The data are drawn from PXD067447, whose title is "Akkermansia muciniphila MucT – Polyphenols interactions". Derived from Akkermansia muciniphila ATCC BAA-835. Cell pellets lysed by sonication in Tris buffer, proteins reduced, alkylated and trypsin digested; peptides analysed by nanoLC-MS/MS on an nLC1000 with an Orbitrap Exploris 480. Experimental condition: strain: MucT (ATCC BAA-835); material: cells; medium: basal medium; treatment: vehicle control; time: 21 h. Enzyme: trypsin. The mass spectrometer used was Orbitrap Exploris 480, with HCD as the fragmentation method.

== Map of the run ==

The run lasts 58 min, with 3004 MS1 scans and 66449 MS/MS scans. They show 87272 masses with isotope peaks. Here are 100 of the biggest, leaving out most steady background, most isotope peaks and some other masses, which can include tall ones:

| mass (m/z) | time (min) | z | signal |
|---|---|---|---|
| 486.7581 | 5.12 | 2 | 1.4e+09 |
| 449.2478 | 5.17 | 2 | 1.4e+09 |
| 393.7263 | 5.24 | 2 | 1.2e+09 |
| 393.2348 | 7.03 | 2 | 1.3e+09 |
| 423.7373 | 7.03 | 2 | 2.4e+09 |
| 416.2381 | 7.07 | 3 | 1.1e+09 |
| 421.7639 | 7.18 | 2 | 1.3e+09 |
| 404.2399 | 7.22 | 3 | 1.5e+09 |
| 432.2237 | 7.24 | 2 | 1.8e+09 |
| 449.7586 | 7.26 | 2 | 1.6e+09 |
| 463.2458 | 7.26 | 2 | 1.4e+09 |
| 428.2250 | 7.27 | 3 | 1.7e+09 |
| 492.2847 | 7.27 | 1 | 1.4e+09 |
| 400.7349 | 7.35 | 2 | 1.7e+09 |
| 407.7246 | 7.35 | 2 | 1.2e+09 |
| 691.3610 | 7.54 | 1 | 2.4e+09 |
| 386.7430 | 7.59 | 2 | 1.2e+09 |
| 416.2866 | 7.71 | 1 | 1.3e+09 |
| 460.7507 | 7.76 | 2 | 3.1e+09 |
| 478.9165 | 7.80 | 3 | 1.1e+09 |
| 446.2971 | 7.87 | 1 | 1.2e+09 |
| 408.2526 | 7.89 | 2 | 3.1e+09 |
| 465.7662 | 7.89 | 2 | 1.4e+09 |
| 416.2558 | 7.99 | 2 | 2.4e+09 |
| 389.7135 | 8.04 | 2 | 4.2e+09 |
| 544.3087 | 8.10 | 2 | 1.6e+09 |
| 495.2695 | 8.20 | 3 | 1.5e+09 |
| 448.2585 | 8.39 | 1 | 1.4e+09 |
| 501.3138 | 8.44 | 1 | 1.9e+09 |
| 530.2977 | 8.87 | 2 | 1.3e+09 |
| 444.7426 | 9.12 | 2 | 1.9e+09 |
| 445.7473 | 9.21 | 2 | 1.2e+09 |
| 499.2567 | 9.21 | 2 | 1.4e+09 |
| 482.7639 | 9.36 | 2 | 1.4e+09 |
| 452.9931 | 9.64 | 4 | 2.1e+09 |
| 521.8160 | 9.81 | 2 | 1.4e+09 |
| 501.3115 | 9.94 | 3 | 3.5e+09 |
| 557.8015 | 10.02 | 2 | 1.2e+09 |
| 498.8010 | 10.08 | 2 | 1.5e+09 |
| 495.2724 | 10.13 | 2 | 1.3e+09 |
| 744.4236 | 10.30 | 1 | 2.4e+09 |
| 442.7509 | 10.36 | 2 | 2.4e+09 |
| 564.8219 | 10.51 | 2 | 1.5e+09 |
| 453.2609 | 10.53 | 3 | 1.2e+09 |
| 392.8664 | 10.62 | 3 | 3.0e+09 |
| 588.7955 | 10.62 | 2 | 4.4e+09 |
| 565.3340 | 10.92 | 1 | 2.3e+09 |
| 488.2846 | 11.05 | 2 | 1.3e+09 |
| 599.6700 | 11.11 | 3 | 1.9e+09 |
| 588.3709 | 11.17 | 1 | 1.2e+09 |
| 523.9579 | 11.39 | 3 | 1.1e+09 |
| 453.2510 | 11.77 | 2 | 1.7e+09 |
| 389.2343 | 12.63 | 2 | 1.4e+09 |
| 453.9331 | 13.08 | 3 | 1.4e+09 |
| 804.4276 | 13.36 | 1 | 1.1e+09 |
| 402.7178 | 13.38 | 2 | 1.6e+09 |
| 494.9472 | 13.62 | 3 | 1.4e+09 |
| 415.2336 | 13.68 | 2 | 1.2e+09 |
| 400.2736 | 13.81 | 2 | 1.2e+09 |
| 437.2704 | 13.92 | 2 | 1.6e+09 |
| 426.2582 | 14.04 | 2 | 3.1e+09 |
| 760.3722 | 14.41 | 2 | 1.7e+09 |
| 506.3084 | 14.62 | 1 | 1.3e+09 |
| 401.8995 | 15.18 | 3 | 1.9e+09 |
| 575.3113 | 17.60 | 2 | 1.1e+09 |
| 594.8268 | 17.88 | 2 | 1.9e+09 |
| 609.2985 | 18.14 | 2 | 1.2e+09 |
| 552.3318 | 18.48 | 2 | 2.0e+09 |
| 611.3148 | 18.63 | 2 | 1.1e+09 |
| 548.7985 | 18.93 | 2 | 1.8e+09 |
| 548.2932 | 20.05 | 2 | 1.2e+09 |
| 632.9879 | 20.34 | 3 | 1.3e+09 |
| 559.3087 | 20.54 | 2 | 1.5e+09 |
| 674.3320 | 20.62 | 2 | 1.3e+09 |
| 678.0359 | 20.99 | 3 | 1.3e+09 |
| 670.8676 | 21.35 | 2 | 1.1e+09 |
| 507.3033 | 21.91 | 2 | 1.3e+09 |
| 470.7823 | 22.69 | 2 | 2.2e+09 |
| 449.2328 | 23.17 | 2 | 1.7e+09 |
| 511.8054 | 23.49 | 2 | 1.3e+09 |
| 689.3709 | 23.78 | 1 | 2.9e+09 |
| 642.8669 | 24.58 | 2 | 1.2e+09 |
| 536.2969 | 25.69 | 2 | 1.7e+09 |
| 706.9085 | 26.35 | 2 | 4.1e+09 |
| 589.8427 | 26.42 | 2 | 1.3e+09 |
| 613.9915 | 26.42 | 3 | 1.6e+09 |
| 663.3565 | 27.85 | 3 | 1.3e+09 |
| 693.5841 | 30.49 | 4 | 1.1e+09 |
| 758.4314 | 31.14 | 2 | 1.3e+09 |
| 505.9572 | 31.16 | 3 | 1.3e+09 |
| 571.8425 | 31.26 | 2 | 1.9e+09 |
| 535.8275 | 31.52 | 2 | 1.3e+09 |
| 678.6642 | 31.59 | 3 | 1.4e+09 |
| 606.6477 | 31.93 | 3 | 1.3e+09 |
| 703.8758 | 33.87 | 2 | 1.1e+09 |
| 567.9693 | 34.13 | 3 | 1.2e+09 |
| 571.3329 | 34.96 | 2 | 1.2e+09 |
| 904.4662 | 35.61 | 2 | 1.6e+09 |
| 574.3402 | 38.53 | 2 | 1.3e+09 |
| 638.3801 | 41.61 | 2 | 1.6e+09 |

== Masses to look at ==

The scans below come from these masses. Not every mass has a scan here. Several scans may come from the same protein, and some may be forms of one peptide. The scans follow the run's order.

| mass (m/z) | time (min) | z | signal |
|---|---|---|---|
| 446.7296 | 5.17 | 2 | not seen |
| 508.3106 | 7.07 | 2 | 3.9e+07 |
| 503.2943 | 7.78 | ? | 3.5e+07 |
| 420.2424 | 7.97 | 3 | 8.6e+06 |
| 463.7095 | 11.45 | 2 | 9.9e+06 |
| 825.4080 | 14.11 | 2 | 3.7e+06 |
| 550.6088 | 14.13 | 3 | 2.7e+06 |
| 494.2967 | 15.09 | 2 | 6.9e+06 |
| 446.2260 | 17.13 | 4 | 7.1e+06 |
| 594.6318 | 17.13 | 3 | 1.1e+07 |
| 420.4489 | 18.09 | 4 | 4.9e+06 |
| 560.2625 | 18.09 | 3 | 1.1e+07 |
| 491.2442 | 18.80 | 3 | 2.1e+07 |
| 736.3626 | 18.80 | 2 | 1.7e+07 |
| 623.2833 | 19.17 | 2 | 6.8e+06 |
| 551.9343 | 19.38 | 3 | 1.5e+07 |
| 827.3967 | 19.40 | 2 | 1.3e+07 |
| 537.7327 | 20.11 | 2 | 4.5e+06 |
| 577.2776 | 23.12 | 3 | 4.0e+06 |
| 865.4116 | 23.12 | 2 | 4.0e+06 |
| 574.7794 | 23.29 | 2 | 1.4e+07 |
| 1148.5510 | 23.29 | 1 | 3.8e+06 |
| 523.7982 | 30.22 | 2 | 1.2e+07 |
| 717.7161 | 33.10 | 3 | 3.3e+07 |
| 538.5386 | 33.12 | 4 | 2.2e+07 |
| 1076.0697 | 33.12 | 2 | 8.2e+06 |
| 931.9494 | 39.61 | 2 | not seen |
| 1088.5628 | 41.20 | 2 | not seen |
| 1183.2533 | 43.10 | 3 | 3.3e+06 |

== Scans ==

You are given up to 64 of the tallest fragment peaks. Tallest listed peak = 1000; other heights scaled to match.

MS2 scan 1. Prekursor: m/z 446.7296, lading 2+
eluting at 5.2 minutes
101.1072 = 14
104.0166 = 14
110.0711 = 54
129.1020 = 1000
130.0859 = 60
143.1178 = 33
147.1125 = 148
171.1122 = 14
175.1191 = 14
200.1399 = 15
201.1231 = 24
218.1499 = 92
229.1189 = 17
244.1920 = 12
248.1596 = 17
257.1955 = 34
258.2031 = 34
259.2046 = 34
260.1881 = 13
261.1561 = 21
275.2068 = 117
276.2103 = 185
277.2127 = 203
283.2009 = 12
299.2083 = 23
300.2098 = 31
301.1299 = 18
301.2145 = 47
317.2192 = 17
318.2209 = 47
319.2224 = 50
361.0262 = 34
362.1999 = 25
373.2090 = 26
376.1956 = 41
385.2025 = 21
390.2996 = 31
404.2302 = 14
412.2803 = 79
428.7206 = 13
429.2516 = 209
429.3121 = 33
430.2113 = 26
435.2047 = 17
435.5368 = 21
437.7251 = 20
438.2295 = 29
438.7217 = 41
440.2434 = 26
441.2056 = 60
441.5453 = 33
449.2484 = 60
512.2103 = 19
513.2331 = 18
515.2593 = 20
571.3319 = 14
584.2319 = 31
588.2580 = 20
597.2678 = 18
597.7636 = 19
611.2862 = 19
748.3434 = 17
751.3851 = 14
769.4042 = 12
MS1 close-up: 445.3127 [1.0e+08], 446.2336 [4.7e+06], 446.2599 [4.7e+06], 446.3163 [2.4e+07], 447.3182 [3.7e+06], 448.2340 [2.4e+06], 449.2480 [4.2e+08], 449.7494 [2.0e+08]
Peptide: unidentified

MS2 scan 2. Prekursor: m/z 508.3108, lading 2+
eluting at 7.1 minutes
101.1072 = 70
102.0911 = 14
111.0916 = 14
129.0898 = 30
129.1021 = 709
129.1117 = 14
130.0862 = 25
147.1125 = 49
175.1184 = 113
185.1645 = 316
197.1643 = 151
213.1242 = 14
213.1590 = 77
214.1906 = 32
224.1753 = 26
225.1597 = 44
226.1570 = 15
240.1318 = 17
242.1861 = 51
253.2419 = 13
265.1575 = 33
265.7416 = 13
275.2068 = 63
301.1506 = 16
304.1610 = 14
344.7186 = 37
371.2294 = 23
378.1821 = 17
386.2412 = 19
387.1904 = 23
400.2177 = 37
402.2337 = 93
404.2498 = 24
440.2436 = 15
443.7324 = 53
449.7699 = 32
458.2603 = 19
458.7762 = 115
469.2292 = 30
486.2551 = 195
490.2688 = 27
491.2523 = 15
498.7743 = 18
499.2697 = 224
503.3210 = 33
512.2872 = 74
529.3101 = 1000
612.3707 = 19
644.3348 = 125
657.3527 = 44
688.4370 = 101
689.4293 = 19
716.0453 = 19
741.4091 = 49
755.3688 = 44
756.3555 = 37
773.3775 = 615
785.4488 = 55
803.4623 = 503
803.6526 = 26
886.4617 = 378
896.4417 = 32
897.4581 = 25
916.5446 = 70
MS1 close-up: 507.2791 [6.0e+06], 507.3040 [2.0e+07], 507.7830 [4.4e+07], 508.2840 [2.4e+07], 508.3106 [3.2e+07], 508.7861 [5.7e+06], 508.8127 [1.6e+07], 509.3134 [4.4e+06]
Peptide: VIDGKVEKK (prob. 99%)
Peak labels: K immonium (101.1072); y1-H2O (129.1021); y1-NH3 (130.0862); y1 (147.1125); a2 (185.1645); b2 (213.1590); y2 (275.2068); internal-DGK (301.1506); y6²⁺ (344.7186); y3-H2O (386.2412); internal-DGKV (400.2177); y7²⁺ (402.2337); y3 (404.2498); y8-H2O²⁺ (449.7699); y8²⁺ (458.7762); y4 (503.3210); b6 (612.3707); y6 (688.4370); b7 (741.4091); y7-H2O (785.4488); y7 (803.4623); y8 (916.5446)

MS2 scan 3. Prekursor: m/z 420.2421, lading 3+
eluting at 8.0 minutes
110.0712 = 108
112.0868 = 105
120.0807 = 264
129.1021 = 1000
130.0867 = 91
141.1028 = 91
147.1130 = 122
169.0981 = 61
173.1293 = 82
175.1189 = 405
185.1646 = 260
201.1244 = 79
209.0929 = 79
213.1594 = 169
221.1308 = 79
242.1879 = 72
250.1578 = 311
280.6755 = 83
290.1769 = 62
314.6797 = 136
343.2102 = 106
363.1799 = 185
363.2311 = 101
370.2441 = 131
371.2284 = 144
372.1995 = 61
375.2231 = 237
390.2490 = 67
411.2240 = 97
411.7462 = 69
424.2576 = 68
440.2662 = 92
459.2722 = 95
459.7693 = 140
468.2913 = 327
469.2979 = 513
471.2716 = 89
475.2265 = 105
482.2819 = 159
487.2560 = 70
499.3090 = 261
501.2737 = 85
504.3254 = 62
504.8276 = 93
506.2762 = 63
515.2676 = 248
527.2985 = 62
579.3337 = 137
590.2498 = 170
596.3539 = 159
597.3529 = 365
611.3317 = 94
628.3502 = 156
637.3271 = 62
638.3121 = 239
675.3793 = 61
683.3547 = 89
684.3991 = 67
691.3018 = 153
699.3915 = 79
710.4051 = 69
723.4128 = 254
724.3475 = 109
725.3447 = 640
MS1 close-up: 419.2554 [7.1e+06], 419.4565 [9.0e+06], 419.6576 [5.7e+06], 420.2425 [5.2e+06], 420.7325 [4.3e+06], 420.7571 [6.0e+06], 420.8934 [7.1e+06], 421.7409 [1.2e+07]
Peptide: TNRVIDGKVEK (prob. 90%)
Peak labels: R-NH3 immonium (112.0868); y1-H2O (129.1021); y1-NH3 (130.0867); y1 (147.1130); y5²⁺ (280.6755); b3 (372.1995); y3 (375.2231); b4 (471.2716); y10²⁺ (579.3337); y6 (675.3793); b6 (699.3915)
Probable second peptide in the scan: KSPSSPASSKPVSPPAR (4+), giving y1 (175.1189); y3 (343.2102); y4 (440.2662); b5 (487.2560); y5 (527.2985); y7 (723.4128)

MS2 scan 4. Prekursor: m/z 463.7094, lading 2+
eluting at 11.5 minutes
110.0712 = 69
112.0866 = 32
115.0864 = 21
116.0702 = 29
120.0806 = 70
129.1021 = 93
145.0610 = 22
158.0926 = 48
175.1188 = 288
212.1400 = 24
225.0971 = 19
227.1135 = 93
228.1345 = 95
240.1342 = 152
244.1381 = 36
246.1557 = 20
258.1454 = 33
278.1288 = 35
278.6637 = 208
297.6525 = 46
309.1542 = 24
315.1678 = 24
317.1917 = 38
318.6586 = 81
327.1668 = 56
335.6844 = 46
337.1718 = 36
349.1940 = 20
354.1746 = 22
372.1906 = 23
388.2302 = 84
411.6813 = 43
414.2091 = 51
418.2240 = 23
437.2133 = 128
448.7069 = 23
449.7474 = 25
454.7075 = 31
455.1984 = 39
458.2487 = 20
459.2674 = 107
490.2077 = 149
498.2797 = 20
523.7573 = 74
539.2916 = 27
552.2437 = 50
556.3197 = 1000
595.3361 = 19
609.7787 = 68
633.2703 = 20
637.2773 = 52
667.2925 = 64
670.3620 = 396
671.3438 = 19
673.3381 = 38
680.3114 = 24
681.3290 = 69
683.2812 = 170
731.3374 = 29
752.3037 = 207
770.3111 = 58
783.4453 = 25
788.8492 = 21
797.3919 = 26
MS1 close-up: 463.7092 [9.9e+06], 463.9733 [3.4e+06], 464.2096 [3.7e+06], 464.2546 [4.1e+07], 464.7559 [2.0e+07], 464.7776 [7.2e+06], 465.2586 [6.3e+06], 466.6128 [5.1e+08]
Peptide: SRMDFDR (prob. 99%)
Peak labels: R-NH3 immonium (112.0866); F immonium (120.0806); y1-NH3 (158.0926); y1 (175.1188); b2-NH3 (227.1135); b2 (244.1381); y6-NH3²⁺ (411.6813); y3 (437.2133); precursor-H2O²⁺ (454.7075); precursor-NH3²⁺ (455.1984); b4 (490.2077); y4 (552.2437); b5 (637.2773); y5 (683.2812); b6 (752.3037)
Probable second peptide in the scan: GSINPAAAAR (2+), giving b2 (145.0610); y2 (246.1557); b3 (258.1454); y3 (317.1917); b4 (372.1906); y4 (388.2302); y5 (459.2674); y6 (556.3197); y7 (670.3620); y8 (783.4453)

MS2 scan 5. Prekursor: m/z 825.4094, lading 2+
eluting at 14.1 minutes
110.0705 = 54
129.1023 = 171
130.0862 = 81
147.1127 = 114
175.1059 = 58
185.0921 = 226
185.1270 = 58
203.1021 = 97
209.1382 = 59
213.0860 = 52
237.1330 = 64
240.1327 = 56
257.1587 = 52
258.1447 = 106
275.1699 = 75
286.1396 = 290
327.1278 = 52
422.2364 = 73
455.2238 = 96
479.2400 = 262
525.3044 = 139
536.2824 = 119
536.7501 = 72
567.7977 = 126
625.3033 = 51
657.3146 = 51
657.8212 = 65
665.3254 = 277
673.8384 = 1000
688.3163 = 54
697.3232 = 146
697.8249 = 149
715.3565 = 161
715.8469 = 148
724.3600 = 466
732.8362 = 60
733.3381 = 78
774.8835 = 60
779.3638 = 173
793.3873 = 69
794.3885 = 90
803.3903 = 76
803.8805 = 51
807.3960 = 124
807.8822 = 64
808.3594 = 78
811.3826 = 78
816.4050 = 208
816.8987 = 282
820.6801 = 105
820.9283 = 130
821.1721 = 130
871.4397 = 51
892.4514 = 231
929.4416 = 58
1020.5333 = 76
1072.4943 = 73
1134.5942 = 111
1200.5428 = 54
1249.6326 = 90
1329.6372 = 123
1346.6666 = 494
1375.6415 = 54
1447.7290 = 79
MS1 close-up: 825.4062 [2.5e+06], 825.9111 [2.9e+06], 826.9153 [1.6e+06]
Peptide: TTTPDNKLNENFQK (prob. 99%)
Peak labels: y1-H2O (129.1023); y1-NH3 (130.0862); y1 (147.1127); a2 (175.1059); b2-H2O (185.0921); b2 (203.1021); internal-PD (213.0860); y2-H2O (257.1587); y2-NH3 (258.1447); y2 (275.1699); b3-H2O (286.1396); internal-PDN (327.1278); y3 (422.2364); internal-PDNK (455.2238); y4 (536.2824); y9²⁺ (567.7977); y10²⁺ (625.3033); y5 (665.3254); y11²⁺ (673.8384); b12²⁺ (688.3163); y12-H2O²⁺ (715.3565); y12-NH3²⁺ (715.8469); y12²⁺ (724.3600); y13²⁺ (774.8835); y6 (779.3638); precursor-H2O²⁺ (816.4050); precursor-NH3²⁺ (816.8987); b8 (871.4397); y7 (892.4514); y8 (1020.5333); y9 (1134.5942); y10 (1249.6326); y11-NH3 (1329.6372); y11 (1346.6666); b12 (1375.6415); y12 (1447.7290)

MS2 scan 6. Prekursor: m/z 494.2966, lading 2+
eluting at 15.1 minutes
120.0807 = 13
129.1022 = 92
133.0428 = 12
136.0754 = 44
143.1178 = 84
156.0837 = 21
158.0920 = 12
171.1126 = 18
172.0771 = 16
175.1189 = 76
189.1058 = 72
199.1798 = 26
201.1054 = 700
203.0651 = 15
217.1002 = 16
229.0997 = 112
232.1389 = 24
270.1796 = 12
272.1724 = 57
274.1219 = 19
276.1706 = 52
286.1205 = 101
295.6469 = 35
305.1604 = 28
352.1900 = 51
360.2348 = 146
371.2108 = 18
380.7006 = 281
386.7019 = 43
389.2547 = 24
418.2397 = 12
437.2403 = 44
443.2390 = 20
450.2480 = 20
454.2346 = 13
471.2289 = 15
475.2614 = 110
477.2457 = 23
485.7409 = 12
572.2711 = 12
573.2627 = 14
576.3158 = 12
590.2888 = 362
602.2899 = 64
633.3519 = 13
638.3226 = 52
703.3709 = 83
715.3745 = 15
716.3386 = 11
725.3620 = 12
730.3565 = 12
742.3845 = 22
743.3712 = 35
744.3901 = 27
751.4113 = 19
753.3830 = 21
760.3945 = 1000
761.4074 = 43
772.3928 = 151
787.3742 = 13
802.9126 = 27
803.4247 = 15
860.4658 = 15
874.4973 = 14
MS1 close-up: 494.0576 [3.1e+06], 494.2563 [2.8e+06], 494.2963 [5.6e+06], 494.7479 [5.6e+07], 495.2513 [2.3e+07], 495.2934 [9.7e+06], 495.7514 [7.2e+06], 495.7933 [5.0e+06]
Peptide: ILQGIQTSK (prob. 55%); or ILTDISGIR (prob. 5%)
Peak labels, taking the likeliest candidate: y1-H2O (129.1022); a2 (199.1798); y6 (633.3519); y7-NH3 (744.3901); y7 (761.4074); y8 (874.4973)
Probable second peptide in the scan: SDVKYHLGYAATR (3+), giving y1 (175.1189); b2 (203.0651); y4 (418.2397); y6 (638.3226); b6 (730.3565); y7 (751.4113)

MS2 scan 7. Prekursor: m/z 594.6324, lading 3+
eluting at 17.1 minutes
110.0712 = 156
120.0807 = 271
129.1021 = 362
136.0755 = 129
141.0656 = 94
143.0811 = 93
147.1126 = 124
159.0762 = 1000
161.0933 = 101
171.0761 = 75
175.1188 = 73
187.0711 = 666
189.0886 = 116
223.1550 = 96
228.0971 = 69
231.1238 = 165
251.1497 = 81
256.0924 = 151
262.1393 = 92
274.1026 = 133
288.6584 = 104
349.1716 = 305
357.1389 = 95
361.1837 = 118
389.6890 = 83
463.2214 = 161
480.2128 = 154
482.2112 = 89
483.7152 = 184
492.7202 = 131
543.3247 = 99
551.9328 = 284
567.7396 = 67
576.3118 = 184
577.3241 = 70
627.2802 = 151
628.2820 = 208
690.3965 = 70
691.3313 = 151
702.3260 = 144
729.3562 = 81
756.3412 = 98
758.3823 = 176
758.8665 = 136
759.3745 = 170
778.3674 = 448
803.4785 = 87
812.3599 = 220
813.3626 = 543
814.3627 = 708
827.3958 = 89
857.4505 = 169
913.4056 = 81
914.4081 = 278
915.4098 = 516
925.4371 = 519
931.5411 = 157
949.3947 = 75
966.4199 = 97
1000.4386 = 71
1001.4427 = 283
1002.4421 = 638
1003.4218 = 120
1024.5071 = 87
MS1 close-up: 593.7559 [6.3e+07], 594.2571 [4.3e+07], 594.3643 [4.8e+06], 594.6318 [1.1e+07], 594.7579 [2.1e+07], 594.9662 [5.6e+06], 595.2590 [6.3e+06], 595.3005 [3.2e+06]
Peptide: KHITDYVFSDSKGER (prob. 99%)
Peak labels: H immonium (110.0712); F immonium (120.0807); Y immonium (136.0755); y1 (175.1188); y5²⁺ (288.6584); y3 (361.1837); y7²⁺ (389.6890); y8²⁺ (463.2214); y14³⁺ (551.9328); y5 (576.3118); y6 (691.3313); y12²⁺ (702.3260); b6 (758.3823); y13²⁺ (758.8665); y13²⁺ isotope (759.3745); y7 (778.3674); y14²⁺ (827.3958); b7 (857.4505); y8 (925.4371); y9 (1024.5071)
Probable second peptide in the scan: DASTGQFMSDK (2+), giving y1 (147.1126); b2 (187.0711); y2 (262.1393); b3 (274.1026); y3 (349.1716); y4 (480.2128); y5 (627.2802); y7 (812.3599); y8 (913.4056); y9 (1000.4386)

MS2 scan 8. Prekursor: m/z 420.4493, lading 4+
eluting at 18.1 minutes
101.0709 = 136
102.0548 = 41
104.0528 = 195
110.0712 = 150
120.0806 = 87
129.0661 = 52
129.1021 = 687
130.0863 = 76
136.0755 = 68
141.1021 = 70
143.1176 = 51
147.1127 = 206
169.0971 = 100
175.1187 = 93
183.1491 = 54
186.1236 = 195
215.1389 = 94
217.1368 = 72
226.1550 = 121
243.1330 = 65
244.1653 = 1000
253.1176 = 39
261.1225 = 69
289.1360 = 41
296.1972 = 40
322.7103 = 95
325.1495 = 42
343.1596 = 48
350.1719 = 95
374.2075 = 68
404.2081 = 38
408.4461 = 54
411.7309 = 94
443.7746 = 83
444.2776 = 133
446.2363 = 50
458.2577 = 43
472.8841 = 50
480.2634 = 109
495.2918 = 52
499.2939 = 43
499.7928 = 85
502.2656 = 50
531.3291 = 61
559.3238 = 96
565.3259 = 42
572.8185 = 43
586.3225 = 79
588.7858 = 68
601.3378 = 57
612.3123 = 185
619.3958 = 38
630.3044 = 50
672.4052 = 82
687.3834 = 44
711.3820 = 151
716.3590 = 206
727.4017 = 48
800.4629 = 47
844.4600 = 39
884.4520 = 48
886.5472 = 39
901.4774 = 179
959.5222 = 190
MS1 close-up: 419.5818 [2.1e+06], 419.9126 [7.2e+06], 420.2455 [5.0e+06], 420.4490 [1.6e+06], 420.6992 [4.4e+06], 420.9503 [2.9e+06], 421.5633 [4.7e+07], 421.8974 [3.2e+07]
Peptide: MLEEHFMEHYGKK (prob. 90%)
Peak labels: E immonium (102.0548); M immonium (104.0528); H immonium (110.0712); F immonium (120.0806); y1-H2O (129.1021); y1-NH3 (130.0863); Y immonium (136.0755); y1 (147.1127); a2 (217.1368); y4 (495.2918); y9²⁺ (588.7858)
Probable second peptide in the scan: IGKPYIQVDPK (3+), giving y2 (244.1653); y4 (458.2577); b5 (559.3238); y5 (586.3225); b6 (672.4052); b7 (800.4629); y8 (959.5222)

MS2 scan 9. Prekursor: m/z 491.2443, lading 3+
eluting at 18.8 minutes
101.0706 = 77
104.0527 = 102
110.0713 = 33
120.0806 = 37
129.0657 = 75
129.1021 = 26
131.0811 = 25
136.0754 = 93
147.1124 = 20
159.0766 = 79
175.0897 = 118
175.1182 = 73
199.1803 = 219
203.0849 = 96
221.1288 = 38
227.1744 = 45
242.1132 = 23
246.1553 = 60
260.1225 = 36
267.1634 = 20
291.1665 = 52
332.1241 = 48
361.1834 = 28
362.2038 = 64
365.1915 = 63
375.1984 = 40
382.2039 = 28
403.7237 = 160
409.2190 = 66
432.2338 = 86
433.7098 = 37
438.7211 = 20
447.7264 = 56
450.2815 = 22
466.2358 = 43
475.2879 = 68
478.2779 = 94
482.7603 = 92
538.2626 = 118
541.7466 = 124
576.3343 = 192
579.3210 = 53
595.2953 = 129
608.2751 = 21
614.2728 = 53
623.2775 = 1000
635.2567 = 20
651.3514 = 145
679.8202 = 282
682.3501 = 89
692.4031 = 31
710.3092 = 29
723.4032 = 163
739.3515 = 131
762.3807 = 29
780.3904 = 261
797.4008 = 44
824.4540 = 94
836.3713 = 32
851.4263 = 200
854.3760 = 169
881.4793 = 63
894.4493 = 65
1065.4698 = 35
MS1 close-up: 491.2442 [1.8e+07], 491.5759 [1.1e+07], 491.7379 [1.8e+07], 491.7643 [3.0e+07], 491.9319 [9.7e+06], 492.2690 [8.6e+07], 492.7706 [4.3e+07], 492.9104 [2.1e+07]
Peptide: IIYSERDEFGSR (prob. 99%)
Peak labels: F immonium (120.0806); Y immonium (136.0754); y1 (175.1182); a2 (199.1803); b2 (227.1744); y7²⁺ (433.7098); y4 (466.2358); y9²⁺ (541.7466); y10-H2O²⁺ (614.2728); y10²⁺ (623.2775); y11²⁺ (679.8202); y6 (710.3092); y9-NH3 (1065.4698)
Probable second peptide in the scan: TGTFTLASGK (2+), giving y1 (147.1124); b2 (159.0766); b3 (260.1225); y3 (291.1665); y4 (362.2038); y5 (475.2879); y6 (576.3343); y7 (723.4032); y8 (824.4540)

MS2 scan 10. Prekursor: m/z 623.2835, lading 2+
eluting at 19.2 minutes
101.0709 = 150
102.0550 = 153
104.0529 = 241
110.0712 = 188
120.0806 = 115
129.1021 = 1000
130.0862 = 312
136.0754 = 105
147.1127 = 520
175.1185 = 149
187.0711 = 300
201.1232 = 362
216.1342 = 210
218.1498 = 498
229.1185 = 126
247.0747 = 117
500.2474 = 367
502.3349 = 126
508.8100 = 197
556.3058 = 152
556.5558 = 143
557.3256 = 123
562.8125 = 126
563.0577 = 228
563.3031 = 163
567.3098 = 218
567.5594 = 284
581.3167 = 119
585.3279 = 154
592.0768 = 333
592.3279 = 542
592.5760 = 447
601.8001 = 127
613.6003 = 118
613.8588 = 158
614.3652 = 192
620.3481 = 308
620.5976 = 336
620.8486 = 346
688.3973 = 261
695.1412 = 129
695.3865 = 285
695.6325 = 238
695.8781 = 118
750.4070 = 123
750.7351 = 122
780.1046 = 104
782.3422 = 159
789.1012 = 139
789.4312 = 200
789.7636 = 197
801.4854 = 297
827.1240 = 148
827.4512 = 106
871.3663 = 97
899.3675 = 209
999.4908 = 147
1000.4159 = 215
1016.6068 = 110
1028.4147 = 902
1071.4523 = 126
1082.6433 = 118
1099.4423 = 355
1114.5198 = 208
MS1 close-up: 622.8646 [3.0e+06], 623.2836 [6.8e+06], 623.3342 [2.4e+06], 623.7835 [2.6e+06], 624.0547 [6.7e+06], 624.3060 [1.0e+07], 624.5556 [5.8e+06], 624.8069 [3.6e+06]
Peptide: MDFDRAYEAK (prob. 99%)
Peak labels: E immonium (102.0550); M immonium (104.0529); F immonium (120.0806); y1-H2O (129.1021); y1-NH3 (130.0862); Y immonium (136.0754); y1 (147.1127); y2-NH3 (201.1232); y2 (218.1498); b2 (247.0747); y8²⁺ (500.2474); b7 (899.3675); y8 (999.4908); a8 (1000.4159); b8 (1028.4147); a9 (1071.4523); b9 (1099.4423); y9 (1114.5198)

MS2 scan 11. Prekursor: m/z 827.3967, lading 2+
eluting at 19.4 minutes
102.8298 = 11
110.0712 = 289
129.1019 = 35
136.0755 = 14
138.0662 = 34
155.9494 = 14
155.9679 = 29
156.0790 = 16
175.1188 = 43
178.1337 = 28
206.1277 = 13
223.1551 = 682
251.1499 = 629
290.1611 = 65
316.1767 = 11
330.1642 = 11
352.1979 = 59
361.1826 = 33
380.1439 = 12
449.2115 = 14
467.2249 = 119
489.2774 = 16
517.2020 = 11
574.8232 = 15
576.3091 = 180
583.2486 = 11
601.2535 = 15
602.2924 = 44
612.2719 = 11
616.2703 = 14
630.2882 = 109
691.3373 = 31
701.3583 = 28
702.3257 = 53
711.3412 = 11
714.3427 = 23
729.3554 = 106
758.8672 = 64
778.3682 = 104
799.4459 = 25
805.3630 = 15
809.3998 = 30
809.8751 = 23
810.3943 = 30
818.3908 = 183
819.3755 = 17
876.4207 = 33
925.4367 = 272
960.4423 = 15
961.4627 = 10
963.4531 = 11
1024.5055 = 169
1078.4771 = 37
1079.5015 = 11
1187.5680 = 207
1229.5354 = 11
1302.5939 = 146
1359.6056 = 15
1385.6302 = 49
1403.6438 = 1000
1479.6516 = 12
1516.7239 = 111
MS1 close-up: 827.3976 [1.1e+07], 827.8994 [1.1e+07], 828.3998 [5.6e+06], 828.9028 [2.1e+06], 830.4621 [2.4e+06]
Relative to scan 7, the neutral mass is about 128.10 Da lighter. Shared peaks include scan 7's y3, y5, y6, y7, y8, y9, y12²⁺ and y13²⁺. Shifted by that mass: that scan's b6 to 630.2882 (b5 here), b7 to 729.3554 (b6 here).
Peptide: HITDYVFSDSKGER (prob. 99%)
Peak labels: H immonium (110.0712); Y immonium (136.0755); y1 (175.1188); a2 (223.1551); b2 (251.1499); internal-ITD (330.1642); b3 (352.1979); y3 (361.1826); internal-TDY (380.1439); b4-H2O (449.2115); b4 (467.2249); y4 (489.2774); y5 (576.3091); a5 (602.2924); b5-H2O (612.2719); b5 (630.2882); y6 (691.3373); a6 (701.3583); y12²⁺ (702.3257); b6-H2O (711.3412); b6 (729.3554); y13²⁺ (758.8672); y7 (778.3682); precursor-H2O²⁺ (818.3908); b7 (876.4207); y8 (925.4367); b8 (963.4531); y9 (1024.5055); b9 (1078.4771); y10 (1187.5680); y11 (1302.5939); y12-H2O (1385.6302); y12 (1403.6438); y13 (1516.7239)

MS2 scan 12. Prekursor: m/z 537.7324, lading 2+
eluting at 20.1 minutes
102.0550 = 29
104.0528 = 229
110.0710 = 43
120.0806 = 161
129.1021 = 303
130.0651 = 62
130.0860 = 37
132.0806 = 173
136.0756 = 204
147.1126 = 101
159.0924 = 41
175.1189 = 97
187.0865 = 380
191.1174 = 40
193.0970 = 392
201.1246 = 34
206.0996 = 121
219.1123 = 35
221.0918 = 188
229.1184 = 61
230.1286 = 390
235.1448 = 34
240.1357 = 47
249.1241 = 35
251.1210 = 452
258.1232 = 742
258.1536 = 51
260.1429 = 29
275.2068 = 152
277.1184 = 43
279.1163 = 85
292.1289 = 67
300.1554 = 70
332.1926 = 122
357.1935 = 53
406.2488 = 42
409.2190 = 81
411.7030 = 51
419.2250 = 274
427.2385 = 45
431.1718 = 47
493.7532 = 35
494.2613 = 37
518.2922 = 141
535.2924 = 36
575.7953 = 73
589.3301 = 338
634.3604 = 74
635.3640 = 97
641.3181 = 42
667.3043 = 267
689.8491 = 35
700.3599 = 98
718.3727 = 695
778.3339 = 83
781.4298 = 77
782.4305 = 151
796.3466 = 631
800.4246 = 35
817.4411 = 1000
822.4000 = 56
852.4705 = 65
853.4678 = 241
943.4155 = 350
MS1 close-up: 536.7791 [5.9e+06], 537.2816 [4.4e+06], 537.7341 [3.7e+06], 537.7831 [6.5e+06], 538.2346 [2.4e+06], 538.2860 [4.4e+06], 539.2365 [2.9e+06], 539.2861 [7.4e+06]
Peptide: MFEEEYAR (prob. 99%)
Peak labels: E immonium (102.0550); M immonium (104.0528); F immonium (120.0806); Y immonium (136.0756); y1 (175.1189); a2 (251.1210); b2 (279.1163); y3 (409.2190); y5 (667.3043); y6-H2O (778.3339); y6 (796.3466); y7 (943.4155)
Probable second peptide in the scan: GYAFVEMKK (2+), giving y1 (147.1126); b2 (221.0918); y2 (275.2068); b3 (292.1289); y3 (406.2488); y4 (535.2924); y5 (634.3604); y6 (781.4298); y7 (852.4705)

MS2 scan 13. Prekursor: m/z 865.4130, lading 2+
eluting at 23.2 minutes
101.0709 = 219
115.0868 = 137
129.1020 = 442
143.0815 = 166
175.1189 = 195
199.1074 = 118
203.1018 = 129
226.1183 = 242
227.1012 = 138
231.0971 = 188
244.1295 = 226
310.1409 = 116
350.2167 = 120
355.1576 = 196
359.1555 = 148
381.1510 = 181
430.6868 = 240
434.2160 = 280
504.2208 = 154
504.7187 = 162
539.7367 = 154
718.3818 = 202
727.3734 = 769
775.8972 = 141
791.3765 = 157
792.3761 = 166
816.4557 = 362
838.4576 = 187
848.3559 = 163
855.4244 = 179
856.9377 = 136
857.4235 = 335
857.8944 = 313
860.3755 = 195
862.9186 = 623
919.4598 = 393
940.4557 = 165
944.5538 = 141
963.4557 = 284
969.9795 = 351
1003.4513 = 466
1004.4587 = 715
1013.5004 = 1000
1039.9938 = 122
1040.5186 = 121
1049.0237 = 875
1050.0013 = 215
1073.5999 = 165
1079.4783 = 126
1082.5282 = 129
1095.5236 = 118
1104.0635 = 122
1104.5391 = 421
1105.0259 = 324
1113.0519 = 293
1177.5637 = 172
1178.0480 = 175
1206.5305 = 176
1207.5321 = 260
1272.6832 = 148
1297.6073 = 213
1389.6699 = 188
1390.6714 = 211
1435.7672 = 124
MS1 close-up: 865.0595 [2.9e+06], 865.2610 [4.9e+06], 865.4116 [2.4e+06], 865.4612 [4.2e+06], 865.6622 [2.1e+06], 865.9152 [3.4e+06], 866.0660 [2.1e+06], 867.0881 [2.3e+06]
Peptide: RGEVIGDPDELDMQR (prob. 90%)
Peak labels: Q immonium (101.0709); y1 (175.1189); y3 (434.2160); b7 (727.3734); y6 (791.3765); y8 (1003.4513)

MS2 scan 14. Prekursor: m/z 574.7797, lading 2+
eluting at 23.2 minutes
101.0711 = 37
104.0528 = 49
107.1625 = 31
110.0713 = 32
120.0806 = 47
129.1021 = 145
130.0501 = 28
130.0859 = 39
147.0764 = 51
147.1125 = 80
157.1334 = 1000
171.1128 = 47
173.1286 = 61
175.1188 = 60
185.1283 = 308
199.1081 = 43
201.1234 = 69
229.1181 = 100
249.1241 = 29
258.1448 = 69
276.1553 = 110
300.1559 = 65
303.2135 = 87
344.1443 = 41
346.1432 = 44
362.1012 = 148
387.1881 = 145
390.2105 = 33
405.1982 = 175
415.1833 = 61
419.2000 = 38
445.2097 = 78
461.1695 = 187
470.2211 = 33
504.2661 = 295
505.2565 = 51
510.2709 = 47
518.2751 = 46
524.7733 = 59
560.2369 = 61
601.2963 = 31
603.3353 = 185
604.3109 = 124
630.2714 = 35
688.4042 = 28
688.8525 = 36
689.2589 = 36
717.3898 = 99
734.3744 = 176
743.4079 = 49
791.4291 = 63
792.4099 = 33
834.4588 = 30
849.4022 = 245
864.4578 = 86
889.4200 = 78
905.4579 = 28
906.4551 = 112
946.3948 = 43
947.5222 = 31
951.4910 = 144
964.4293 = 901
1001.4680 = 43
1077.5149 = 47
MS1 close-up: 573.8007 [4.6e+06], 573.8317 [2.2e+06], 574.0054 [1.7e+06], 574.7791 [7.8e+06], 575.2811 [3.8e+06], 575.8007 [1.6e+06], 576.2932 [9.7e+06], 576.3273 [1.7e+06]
Peptide: ALDDMVVEEK (prob. 99%)
Peak labels: M immonium (104.0528); y1-H2O (129.1021); y1-NH3 (130.0859); y1 (147.1125); a2 (157.1334); b2 (185.1283); internal-LD-CO (201.1234); internal-LD (229.1181); y2-H2O (258.1448); y2 (276.1553); b3 (300.1559); internal-LDD (344.1443); internal-DMV (346.1432); internal-DDM (362.1012); y3-H2O (387.1881); y3 (405.1982); b4 (415.1833); internal-DMVV (445.2097); internal-DDMV (461.1695); y4 (504.2661); y5 (603.3353); y6 (734.3744); y7 (849.4022); y8 (964.4293); y9 (1077.5149)

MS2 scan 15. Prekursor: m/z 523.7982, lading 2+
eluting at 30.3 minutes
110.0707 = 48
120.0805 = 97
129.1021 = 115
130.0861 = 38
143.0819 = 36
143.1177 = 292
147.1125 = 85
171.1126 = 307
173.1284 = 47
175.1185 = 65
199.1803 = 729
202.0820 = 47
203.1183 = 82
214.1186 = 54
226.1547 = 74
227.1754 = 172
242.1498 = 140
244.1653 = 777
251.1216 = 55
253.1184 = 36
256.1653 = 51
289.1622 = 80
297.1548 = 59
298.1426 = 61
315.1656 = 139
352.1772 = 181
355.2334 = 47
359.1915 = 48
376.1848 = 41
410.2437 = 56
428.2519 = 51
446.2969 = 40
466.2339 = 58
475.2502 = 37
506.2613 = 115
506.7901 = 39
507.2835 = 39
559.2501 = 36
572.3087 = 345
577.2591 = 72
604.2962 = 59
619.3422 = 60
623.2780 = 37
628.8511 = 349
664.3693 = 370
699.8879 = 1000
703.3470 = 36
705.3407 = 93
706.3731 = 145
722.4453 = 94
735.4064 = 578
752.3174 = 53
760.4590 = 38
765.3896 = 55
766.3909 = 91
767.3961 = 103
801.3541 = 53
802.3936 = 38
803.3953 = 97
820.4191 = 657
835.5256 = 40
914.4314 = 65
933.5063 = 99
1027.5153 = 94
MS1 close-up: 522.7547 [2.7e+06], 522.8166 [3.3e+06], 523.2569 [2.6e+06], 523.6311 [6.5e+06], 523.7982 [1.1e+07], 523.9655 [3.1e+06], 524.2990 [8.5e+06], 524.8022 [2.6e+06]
Peptide: LINSIFDPK (prob. 99%)
Peak labels: F immonium (120.0805); y1-H2O (129.1021); y1-NH3 (130.0861); y1 (147.1125); a2 (199.1803); y2-H2O (226.1547); b2 (227.1754); y2 (244.1653); internal-INS-H2O (297.1548); internal-INS (315.1656); y3 (359.1915); internal-IFD (376.1848); b4-H2O (410.2437); b4 (428.2519); y4 (506.2613); y5 (619.3422); y6 (706.3731); y7-NH3 (803.3953); y7 (820.4191); y8 (933.5063)

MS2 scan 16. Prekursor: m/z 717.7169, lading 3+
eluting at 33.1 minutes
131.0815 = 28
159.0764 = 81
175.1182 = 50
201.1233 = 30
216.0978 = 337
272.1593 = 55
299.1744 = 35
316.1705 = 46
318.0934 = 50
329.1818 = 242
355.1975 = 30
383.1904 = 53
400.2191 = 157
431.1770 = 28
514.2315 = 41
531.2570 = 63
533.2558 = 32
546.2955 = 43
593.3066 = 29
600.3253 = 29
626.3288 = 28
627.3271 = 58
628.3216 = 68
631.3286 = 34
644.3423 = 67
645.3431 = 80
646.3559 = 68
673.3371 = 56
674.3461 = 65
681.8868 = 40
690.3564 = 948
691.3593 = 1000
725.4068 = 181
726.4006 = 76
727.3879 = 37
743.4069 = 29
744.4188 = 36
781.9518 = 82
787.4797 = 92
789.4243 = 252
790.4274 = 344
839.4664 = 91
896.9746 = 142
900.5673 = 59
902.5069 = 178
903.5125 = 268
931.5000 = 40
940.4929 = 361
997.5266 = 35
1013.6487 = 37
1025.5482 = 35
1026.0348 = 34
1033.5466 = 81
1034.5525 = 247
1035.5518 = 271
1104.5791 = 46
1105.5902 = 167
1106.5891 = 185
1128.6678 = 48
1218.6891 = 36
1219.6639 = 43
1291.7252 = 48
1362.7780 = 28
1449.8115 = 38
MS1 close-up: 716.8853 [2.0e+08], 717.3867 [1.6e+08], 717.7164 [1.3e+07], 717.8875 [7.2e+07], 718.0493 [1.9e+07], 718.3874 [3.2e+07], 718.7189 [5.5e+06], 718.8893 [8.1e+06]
Peptide: TGLSDDISAYDLILKNKER (prob. 99%)
Peak labels: a2 (131.0815); b2 (159.0764); y1 (175.1182); b3 (272.1593); internal-SDD (318.0934); y5-NH3²⁺ (329.1818); internal-LSDD (431.1770); y4 (546.2955); y16³⁺ (627.3271); y11²⁺ (681.8868); y12²⁺ (725.4068); y13²⁺ (781.9518); y6 (787.4797); y14²⁺ (839.4664); y15²⁺ (896.9746); y7 (900.5673); y16-H2O²⁺ (931.5000); y16²⁺ (940.4929); y8 (1013.6487); y18²⁺ (1025.5482); y9 (1128.6678); y10 (1291.7252); y11 (1362.7780); y12 (1449.8115)
Probable second peptide in the scan: TNLAMLVPPASYR (2+), giving b2 (216.0978); b4 (400.2191); b5 (531.2570); y5 (593.3066); b6 (644.3423); y6 (690.3564); y7 (789.4243); y8 (902.5069); y9 (1033.5466)

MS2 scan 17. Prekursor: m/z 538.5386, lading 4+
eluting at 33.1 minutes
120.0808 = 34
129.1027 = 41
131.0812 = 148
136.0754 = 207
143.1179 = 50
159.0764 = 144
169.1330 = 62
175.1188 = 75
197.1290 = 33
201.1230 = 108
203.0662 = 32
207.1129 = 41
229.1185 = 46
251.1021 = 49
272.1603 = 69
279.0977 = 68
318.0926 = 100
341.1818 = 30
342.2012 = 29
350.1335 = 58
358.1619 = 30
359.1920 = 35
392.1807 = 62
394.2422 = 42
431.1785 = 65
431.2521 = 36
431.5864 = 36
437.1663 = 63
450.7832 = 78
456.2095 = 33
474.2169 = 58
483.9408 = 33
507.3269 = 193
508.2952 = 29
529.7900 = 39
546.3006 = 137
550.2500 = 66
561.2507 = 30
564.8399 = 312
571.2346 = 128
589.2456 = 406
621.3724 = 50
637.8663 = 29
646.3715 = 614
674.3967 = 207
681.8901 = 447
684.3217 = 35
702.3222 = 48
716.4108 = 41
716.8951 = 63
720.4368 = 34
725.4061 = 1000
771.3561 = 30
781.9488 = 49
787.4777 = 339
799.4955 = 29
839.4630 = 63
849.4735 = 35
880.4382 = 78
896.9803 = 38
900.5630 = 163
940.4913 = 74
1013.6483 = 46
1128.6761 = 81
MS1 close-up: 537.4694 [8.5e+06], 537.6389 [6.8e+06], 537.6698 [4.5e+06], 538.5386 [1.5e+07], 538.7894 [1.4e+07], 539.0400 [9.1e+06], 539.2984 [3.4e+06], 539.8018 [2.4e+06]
Same neutral mass as scan 16, at another charge and at about the same time. Shared peaks include scan 16's y8, y9, y11²⁺, y12²⁺, y13²⁺, y14²⁺, y15²⁺ and y16²⁺.
Peptide: TGLSDDISAYDLILKNKER (prob. 99%)
Peak labels: a2 (131.0812); Y immonium (136.0754); b2 (159.0764); y1 (175.1188); internal-LS (201.1230); internal-SD (203.0662); internal-DI (229.1185); internal-YD-CO (251.1021); b3 (272.1603); internal-YD (279.0977); internal-SDD (318.0926); b4-H2O (341.1818); internal-DLI (342.2012); internal-AYD (350.1335); b4 (359.1920); internal-YDL (392.1807); y6²⁺ (394.2422); internal-LSDD (431.1785); y10³⁺ (431.2521); y10³⁺ isotope (431.5864); internal-SAYD (437.1663); y7²⁺ (450.7832); b5-H2O (456.2095); b5 (474.2169); y12³⁺ (483.9408); y8²⁺ (507.3269); y4 (546.3006); a6 (561.2507); y9²⁺ (564.8399); b6-H2O (571.2346); b6 (589.2456); y10²⁺ (646.3715); y5 (674.3967); y11²⁺ (681.8901); b7-H2O (684.3217); y12-NH3²⁺ (716.8951); y12²⁺ (725.4061); b8-H2O (771.3561); y13²⁺ (781.9488); y6 (787.4777); y14²⁺ (839.4630); y15²⁺ (896.9803); y7 (900.5630); y16²⁺ (940.4913); y8 (1013.6483); y9 (1128.6761)

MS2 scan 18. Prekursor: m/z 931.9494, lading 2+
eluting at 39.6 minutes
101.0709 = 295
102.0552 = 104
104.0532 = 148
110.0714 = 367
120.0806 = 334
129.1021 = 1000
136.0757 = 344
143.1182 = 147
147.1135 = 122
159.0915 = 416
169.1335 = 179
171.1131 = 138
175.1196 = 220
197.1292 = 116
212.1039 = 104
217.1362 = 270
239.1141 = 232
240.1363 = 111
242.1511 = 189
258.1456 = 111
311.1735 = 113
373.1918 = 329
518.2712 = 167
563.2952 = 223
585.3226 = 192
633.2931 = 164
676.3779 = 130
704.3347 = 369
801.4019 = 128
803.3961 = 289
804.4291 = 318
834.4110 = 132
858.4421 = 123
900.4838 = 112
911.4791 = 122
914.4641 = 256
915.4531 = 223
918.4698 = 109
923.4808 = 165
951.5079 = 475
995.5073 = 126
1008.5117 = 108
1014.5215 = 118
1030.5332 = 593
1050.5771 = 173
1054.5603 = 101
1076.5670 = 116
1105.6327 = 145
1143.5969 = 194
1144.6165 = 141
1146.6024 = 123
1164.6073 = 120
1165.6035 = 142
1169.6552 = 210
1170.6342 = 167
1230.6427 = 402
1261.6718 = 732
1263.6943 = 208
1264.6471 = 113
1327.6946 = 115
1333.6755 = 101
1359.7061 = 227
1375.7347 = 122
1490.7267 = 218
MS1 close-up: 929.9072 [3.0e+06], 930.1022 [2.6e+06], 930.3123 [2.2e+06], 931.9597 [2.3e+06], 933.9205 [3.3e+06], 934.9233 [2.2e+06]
Peptide: EGWDNPNVFQIC[+71.0371]TLR (prob. 70%)
Peak labels: Q immonium (101.0709); a1 (102.0552); F immonium (120.0806); W immonium (159.0915); y1 (175.1196); internal-PNV (311.1735); y4 (563.2952); y5 (676.3779); y6 (804.4291); y7 (951.5079); y8 (1050.5771); y9-H2O (1146.6024); y9 (1164.6073); y9 isotope (1165.6035); y10 (1261.6718); y11 (1375.7347); y12 (1490.7267)

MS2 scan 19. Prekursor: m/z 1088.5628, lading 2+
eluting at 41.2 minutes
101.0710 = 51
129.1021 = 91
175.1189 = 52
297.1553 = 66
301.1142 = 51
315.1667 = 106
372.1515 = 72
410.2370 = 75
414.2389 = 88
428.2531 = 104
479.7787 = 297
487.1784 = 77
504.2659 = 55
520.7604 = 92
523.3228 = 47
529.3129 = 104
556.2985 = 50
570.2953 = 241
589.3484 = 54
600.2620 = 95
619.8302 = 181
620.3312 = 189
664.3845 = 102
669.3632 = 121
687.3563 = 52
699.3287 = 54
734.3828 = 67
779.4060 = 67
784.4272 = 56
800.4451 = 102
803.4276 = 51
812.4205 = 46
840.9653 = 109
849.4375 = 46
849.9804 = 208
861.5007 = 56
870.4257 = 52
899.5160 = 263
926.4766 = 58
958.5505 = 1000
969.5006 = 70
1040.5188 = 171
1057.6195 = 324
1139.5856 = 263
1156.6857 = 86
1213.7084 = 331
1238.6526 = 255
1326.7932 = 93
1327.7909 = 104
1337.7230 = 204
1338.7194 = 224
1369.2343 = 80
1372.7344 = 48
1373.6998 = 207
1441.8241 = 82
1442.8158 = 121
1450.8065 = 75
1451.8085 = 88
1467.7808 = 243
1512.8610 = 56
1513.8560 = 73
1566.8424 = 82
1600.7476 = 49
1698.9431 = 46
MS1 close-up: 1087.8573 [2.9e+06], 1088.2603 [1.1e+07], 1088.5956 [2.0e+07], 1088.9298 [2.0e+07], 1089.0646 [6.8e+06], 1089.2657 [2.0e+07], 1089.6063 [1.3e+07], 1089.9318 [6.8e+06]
Peptide: LINSIFDPKALDDMVVEEK (prob. 60%)
Peak labels: y1-H2O (129.1021); b4-H2O (410.2370); b4 (428.2531); y4 (504.2659); b5-H2O (523.3228); y12²⁺ (687.3563); y6 (734.3828); b7 (803.4276); y12 (1373.6998)

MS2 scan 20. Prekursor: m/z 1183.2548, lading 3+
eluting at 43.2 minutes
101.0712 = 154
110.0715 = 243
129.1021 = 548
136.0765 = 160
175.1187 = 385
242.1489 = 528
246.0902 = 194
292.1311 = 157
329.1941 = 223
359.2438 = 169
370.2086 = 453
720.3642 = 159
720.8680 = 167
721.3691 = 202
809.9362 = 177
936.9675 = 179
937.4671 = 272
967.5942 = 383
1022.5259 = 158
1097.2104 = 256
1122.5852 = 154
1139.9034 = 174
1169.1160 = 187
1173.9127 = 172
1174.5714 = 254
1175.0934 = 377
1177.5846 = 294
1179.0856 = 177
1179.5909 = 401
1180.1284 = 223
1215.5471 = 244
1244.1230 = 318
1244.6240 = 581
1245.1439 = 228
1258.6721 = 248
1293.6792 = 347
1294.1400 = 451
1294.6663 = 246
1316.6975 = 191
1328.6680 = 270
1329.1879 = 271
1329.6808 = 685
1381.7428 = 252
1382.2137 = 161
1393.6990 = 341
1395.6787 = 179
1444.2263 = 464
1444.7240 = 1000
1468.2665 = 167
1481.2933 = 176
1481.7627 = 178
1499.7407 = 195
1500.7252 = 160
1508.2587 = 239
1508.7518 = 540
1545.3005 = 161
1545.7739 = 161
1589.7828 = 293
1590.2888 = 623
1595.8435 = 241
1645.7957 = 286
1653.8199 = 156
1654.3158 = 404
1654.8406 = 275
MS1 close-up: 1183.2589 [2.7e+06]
Peptide: IQQYQTEAVENTVAVFTGQ[+0.9840]PSYAIEGYRLDR (prob. 35%)
Peak labels: Q immonium (101.0712); Y immonium (136.0765); y1 (175.1187); b2 (242.1489); b3 (370.2086); y12²⁺ (720.3642); y12²⁺ isotope (720.8680); y12²⁺ 2nd isotope (721.3691); y16²⁺ (937.4671); y18²⁺ (1022.5259); y20²⁺ (1122.5852); precursor-NH3³⁺ (1177.5846); y21²⁺ (1179.5909); y22²⁺ (1244.1230); y22²⁺ isotope (1244.6240); y23²⁺ (1293.6792); y24²⁺ (1329.1879); y24²⁺ isotope (1329.6808); y25²⁺ (1393.6990); y26²⁺ (1444.2263); y26²⁺ isotope (1444.7240); y27-NH3²⁺ (1499.7407); y27²⁺ (1508.2587); y27²⁺ isotope (1508.7518); y28²⁺ (1589.7828); y28²⁺ isotope (1590.2888); y29²⁺ (1653.8199); y29²⁺ isotope (1654.3158)

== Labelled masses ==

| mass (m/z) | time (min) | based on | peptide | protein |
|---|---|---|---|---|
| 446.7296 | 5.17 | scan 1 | unknown | - |
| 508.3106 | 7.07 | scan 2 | VIDGKVEKK | Type III restriction protein res subunit (B2ULF6) |
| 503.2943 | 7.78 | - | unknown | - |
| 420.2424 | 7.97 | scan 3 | TNRVIDGKVEK | Type III restriction protein res subunit (B2ULF6) |
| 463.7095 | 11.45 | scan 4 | SRMDFDR | Type III restriction protein res subunit (B2ULF6) |
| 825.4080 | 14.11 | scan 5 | TTTPDNKLNENFQK | Type III restriction protein res subunit (B2ULF6) |
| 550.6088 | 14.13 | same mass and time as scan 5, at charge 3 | TTTPDNKLNENFQK | Type III restriction protein res subunit (B2ULF6) |
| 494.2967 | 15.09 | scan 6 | ILQGIQTSK (uncertain) | Type III restriction protein res subunit (B2ULF6), if the peptide is right |
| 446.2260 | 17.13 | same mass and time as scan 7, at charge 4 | KHITDYVFSDSKGER | Type III restriction protein res subunit (B2ULF6) |
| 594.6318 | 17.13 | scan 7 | KHITDYVFSDSKGER | Type III restriction protein res subunit (B2ULF6) |
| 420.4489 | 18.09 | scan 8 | MLEEHFMEHYGKK | Type III restriction protein res subunit (B2ULF6) |
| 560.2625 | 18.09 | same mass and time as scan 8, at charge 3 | MLEEHFMEHYGKK | Type III restriction protein res subunit (B2ULF6) |
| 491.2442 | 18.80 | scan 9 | IIYSERDEFGSR | Type III restriction protein res subunit (B2ULF6) |
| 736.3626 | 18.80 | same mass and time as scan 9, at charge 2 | IIYSERDEFGSR | Type III restriction protein res subunit (B2ULF6) |
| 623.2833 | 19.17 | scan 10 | MDFDRAYEAK | Type III restriction protein res subunit (B2ULF6) |
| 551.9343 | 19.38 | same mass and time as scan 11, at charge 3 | HITDYVFSDSKGER | Type III restriction protein res subunit (B2ULF6) |
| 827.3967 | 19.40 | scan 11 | HITDYVFSDSKGER | Type III restriction protein res subunit (B2ULF6) |
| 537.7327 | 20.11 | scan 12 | MFEEEYAR | Type III restriction protein res subunit (B2ULF6) |
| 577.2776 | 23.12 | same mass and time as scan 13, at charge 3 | RGEVIGDPDELDMQR | Type III restriction protein res subunit (B2ULF6) |
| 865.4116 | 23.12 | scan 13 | RGEVIGDPDELDMQR | Type III restriction protein res subunit (B2ULF6) |
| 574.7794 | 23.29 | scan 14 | ALDDMVVEEK | Type III restriction protein res subunit (B2ULF6) |
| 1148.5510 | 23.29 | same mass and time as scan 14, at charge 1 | ALDDMVVEEK | Type III restriction protein res subunit (B2ULF6) |
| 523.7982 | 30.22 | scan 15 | LINSIFDPK | Type III restriction protein res subunit (B2ULF6) |
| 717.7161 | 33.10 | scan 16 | TGLSDDISAYDLILKNKER | Type III restriction protein res subunit (B2ULF6) |
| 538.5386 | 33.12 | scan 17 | TGLSDDISAYDLILKNKER | Type III restriction protein res subunit (B2ULF6) |
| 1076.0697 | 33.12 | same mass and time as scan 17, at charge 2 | TGLSDDISAYDLILKNKER | Type III restriction protein res subunit (B2ULF6) |
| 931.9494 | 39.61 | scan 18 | EGWDNPNVFQIC[+71.0371]TLR (uncertain) | Type III restriction protein res subunit (B2ULF6), if the peptide is right |
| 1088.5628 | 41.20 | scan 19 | LINSIFDPKALDDMVVEEK (uncertain) | Type III restriction protein res subunit (B2ULF6), if the peptide is right |
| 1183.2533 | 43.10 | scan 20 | IQQYQTEAVENTVAVFTGQ[+0.9840]PSYAIEGYRLDR (only a guess) | Type III restriction protein res subunit (B2ULF6), if the peptide is right |

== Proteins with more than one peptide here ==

- Scans 2, 3, 4, 5, 7, 8, 9, 10, 11, 12, 13, 14, 15, 16 and 17: 14 peptides of Type III restriction protein res subunit (Amuc_1522, B2ULF6). These scans cover residues 142-154, 202-213, 373-387, 440-447, 483-513, 691-723 and 879-905 of its 1008 residues. Scans 6, 18, 19 and 20 may belong here too.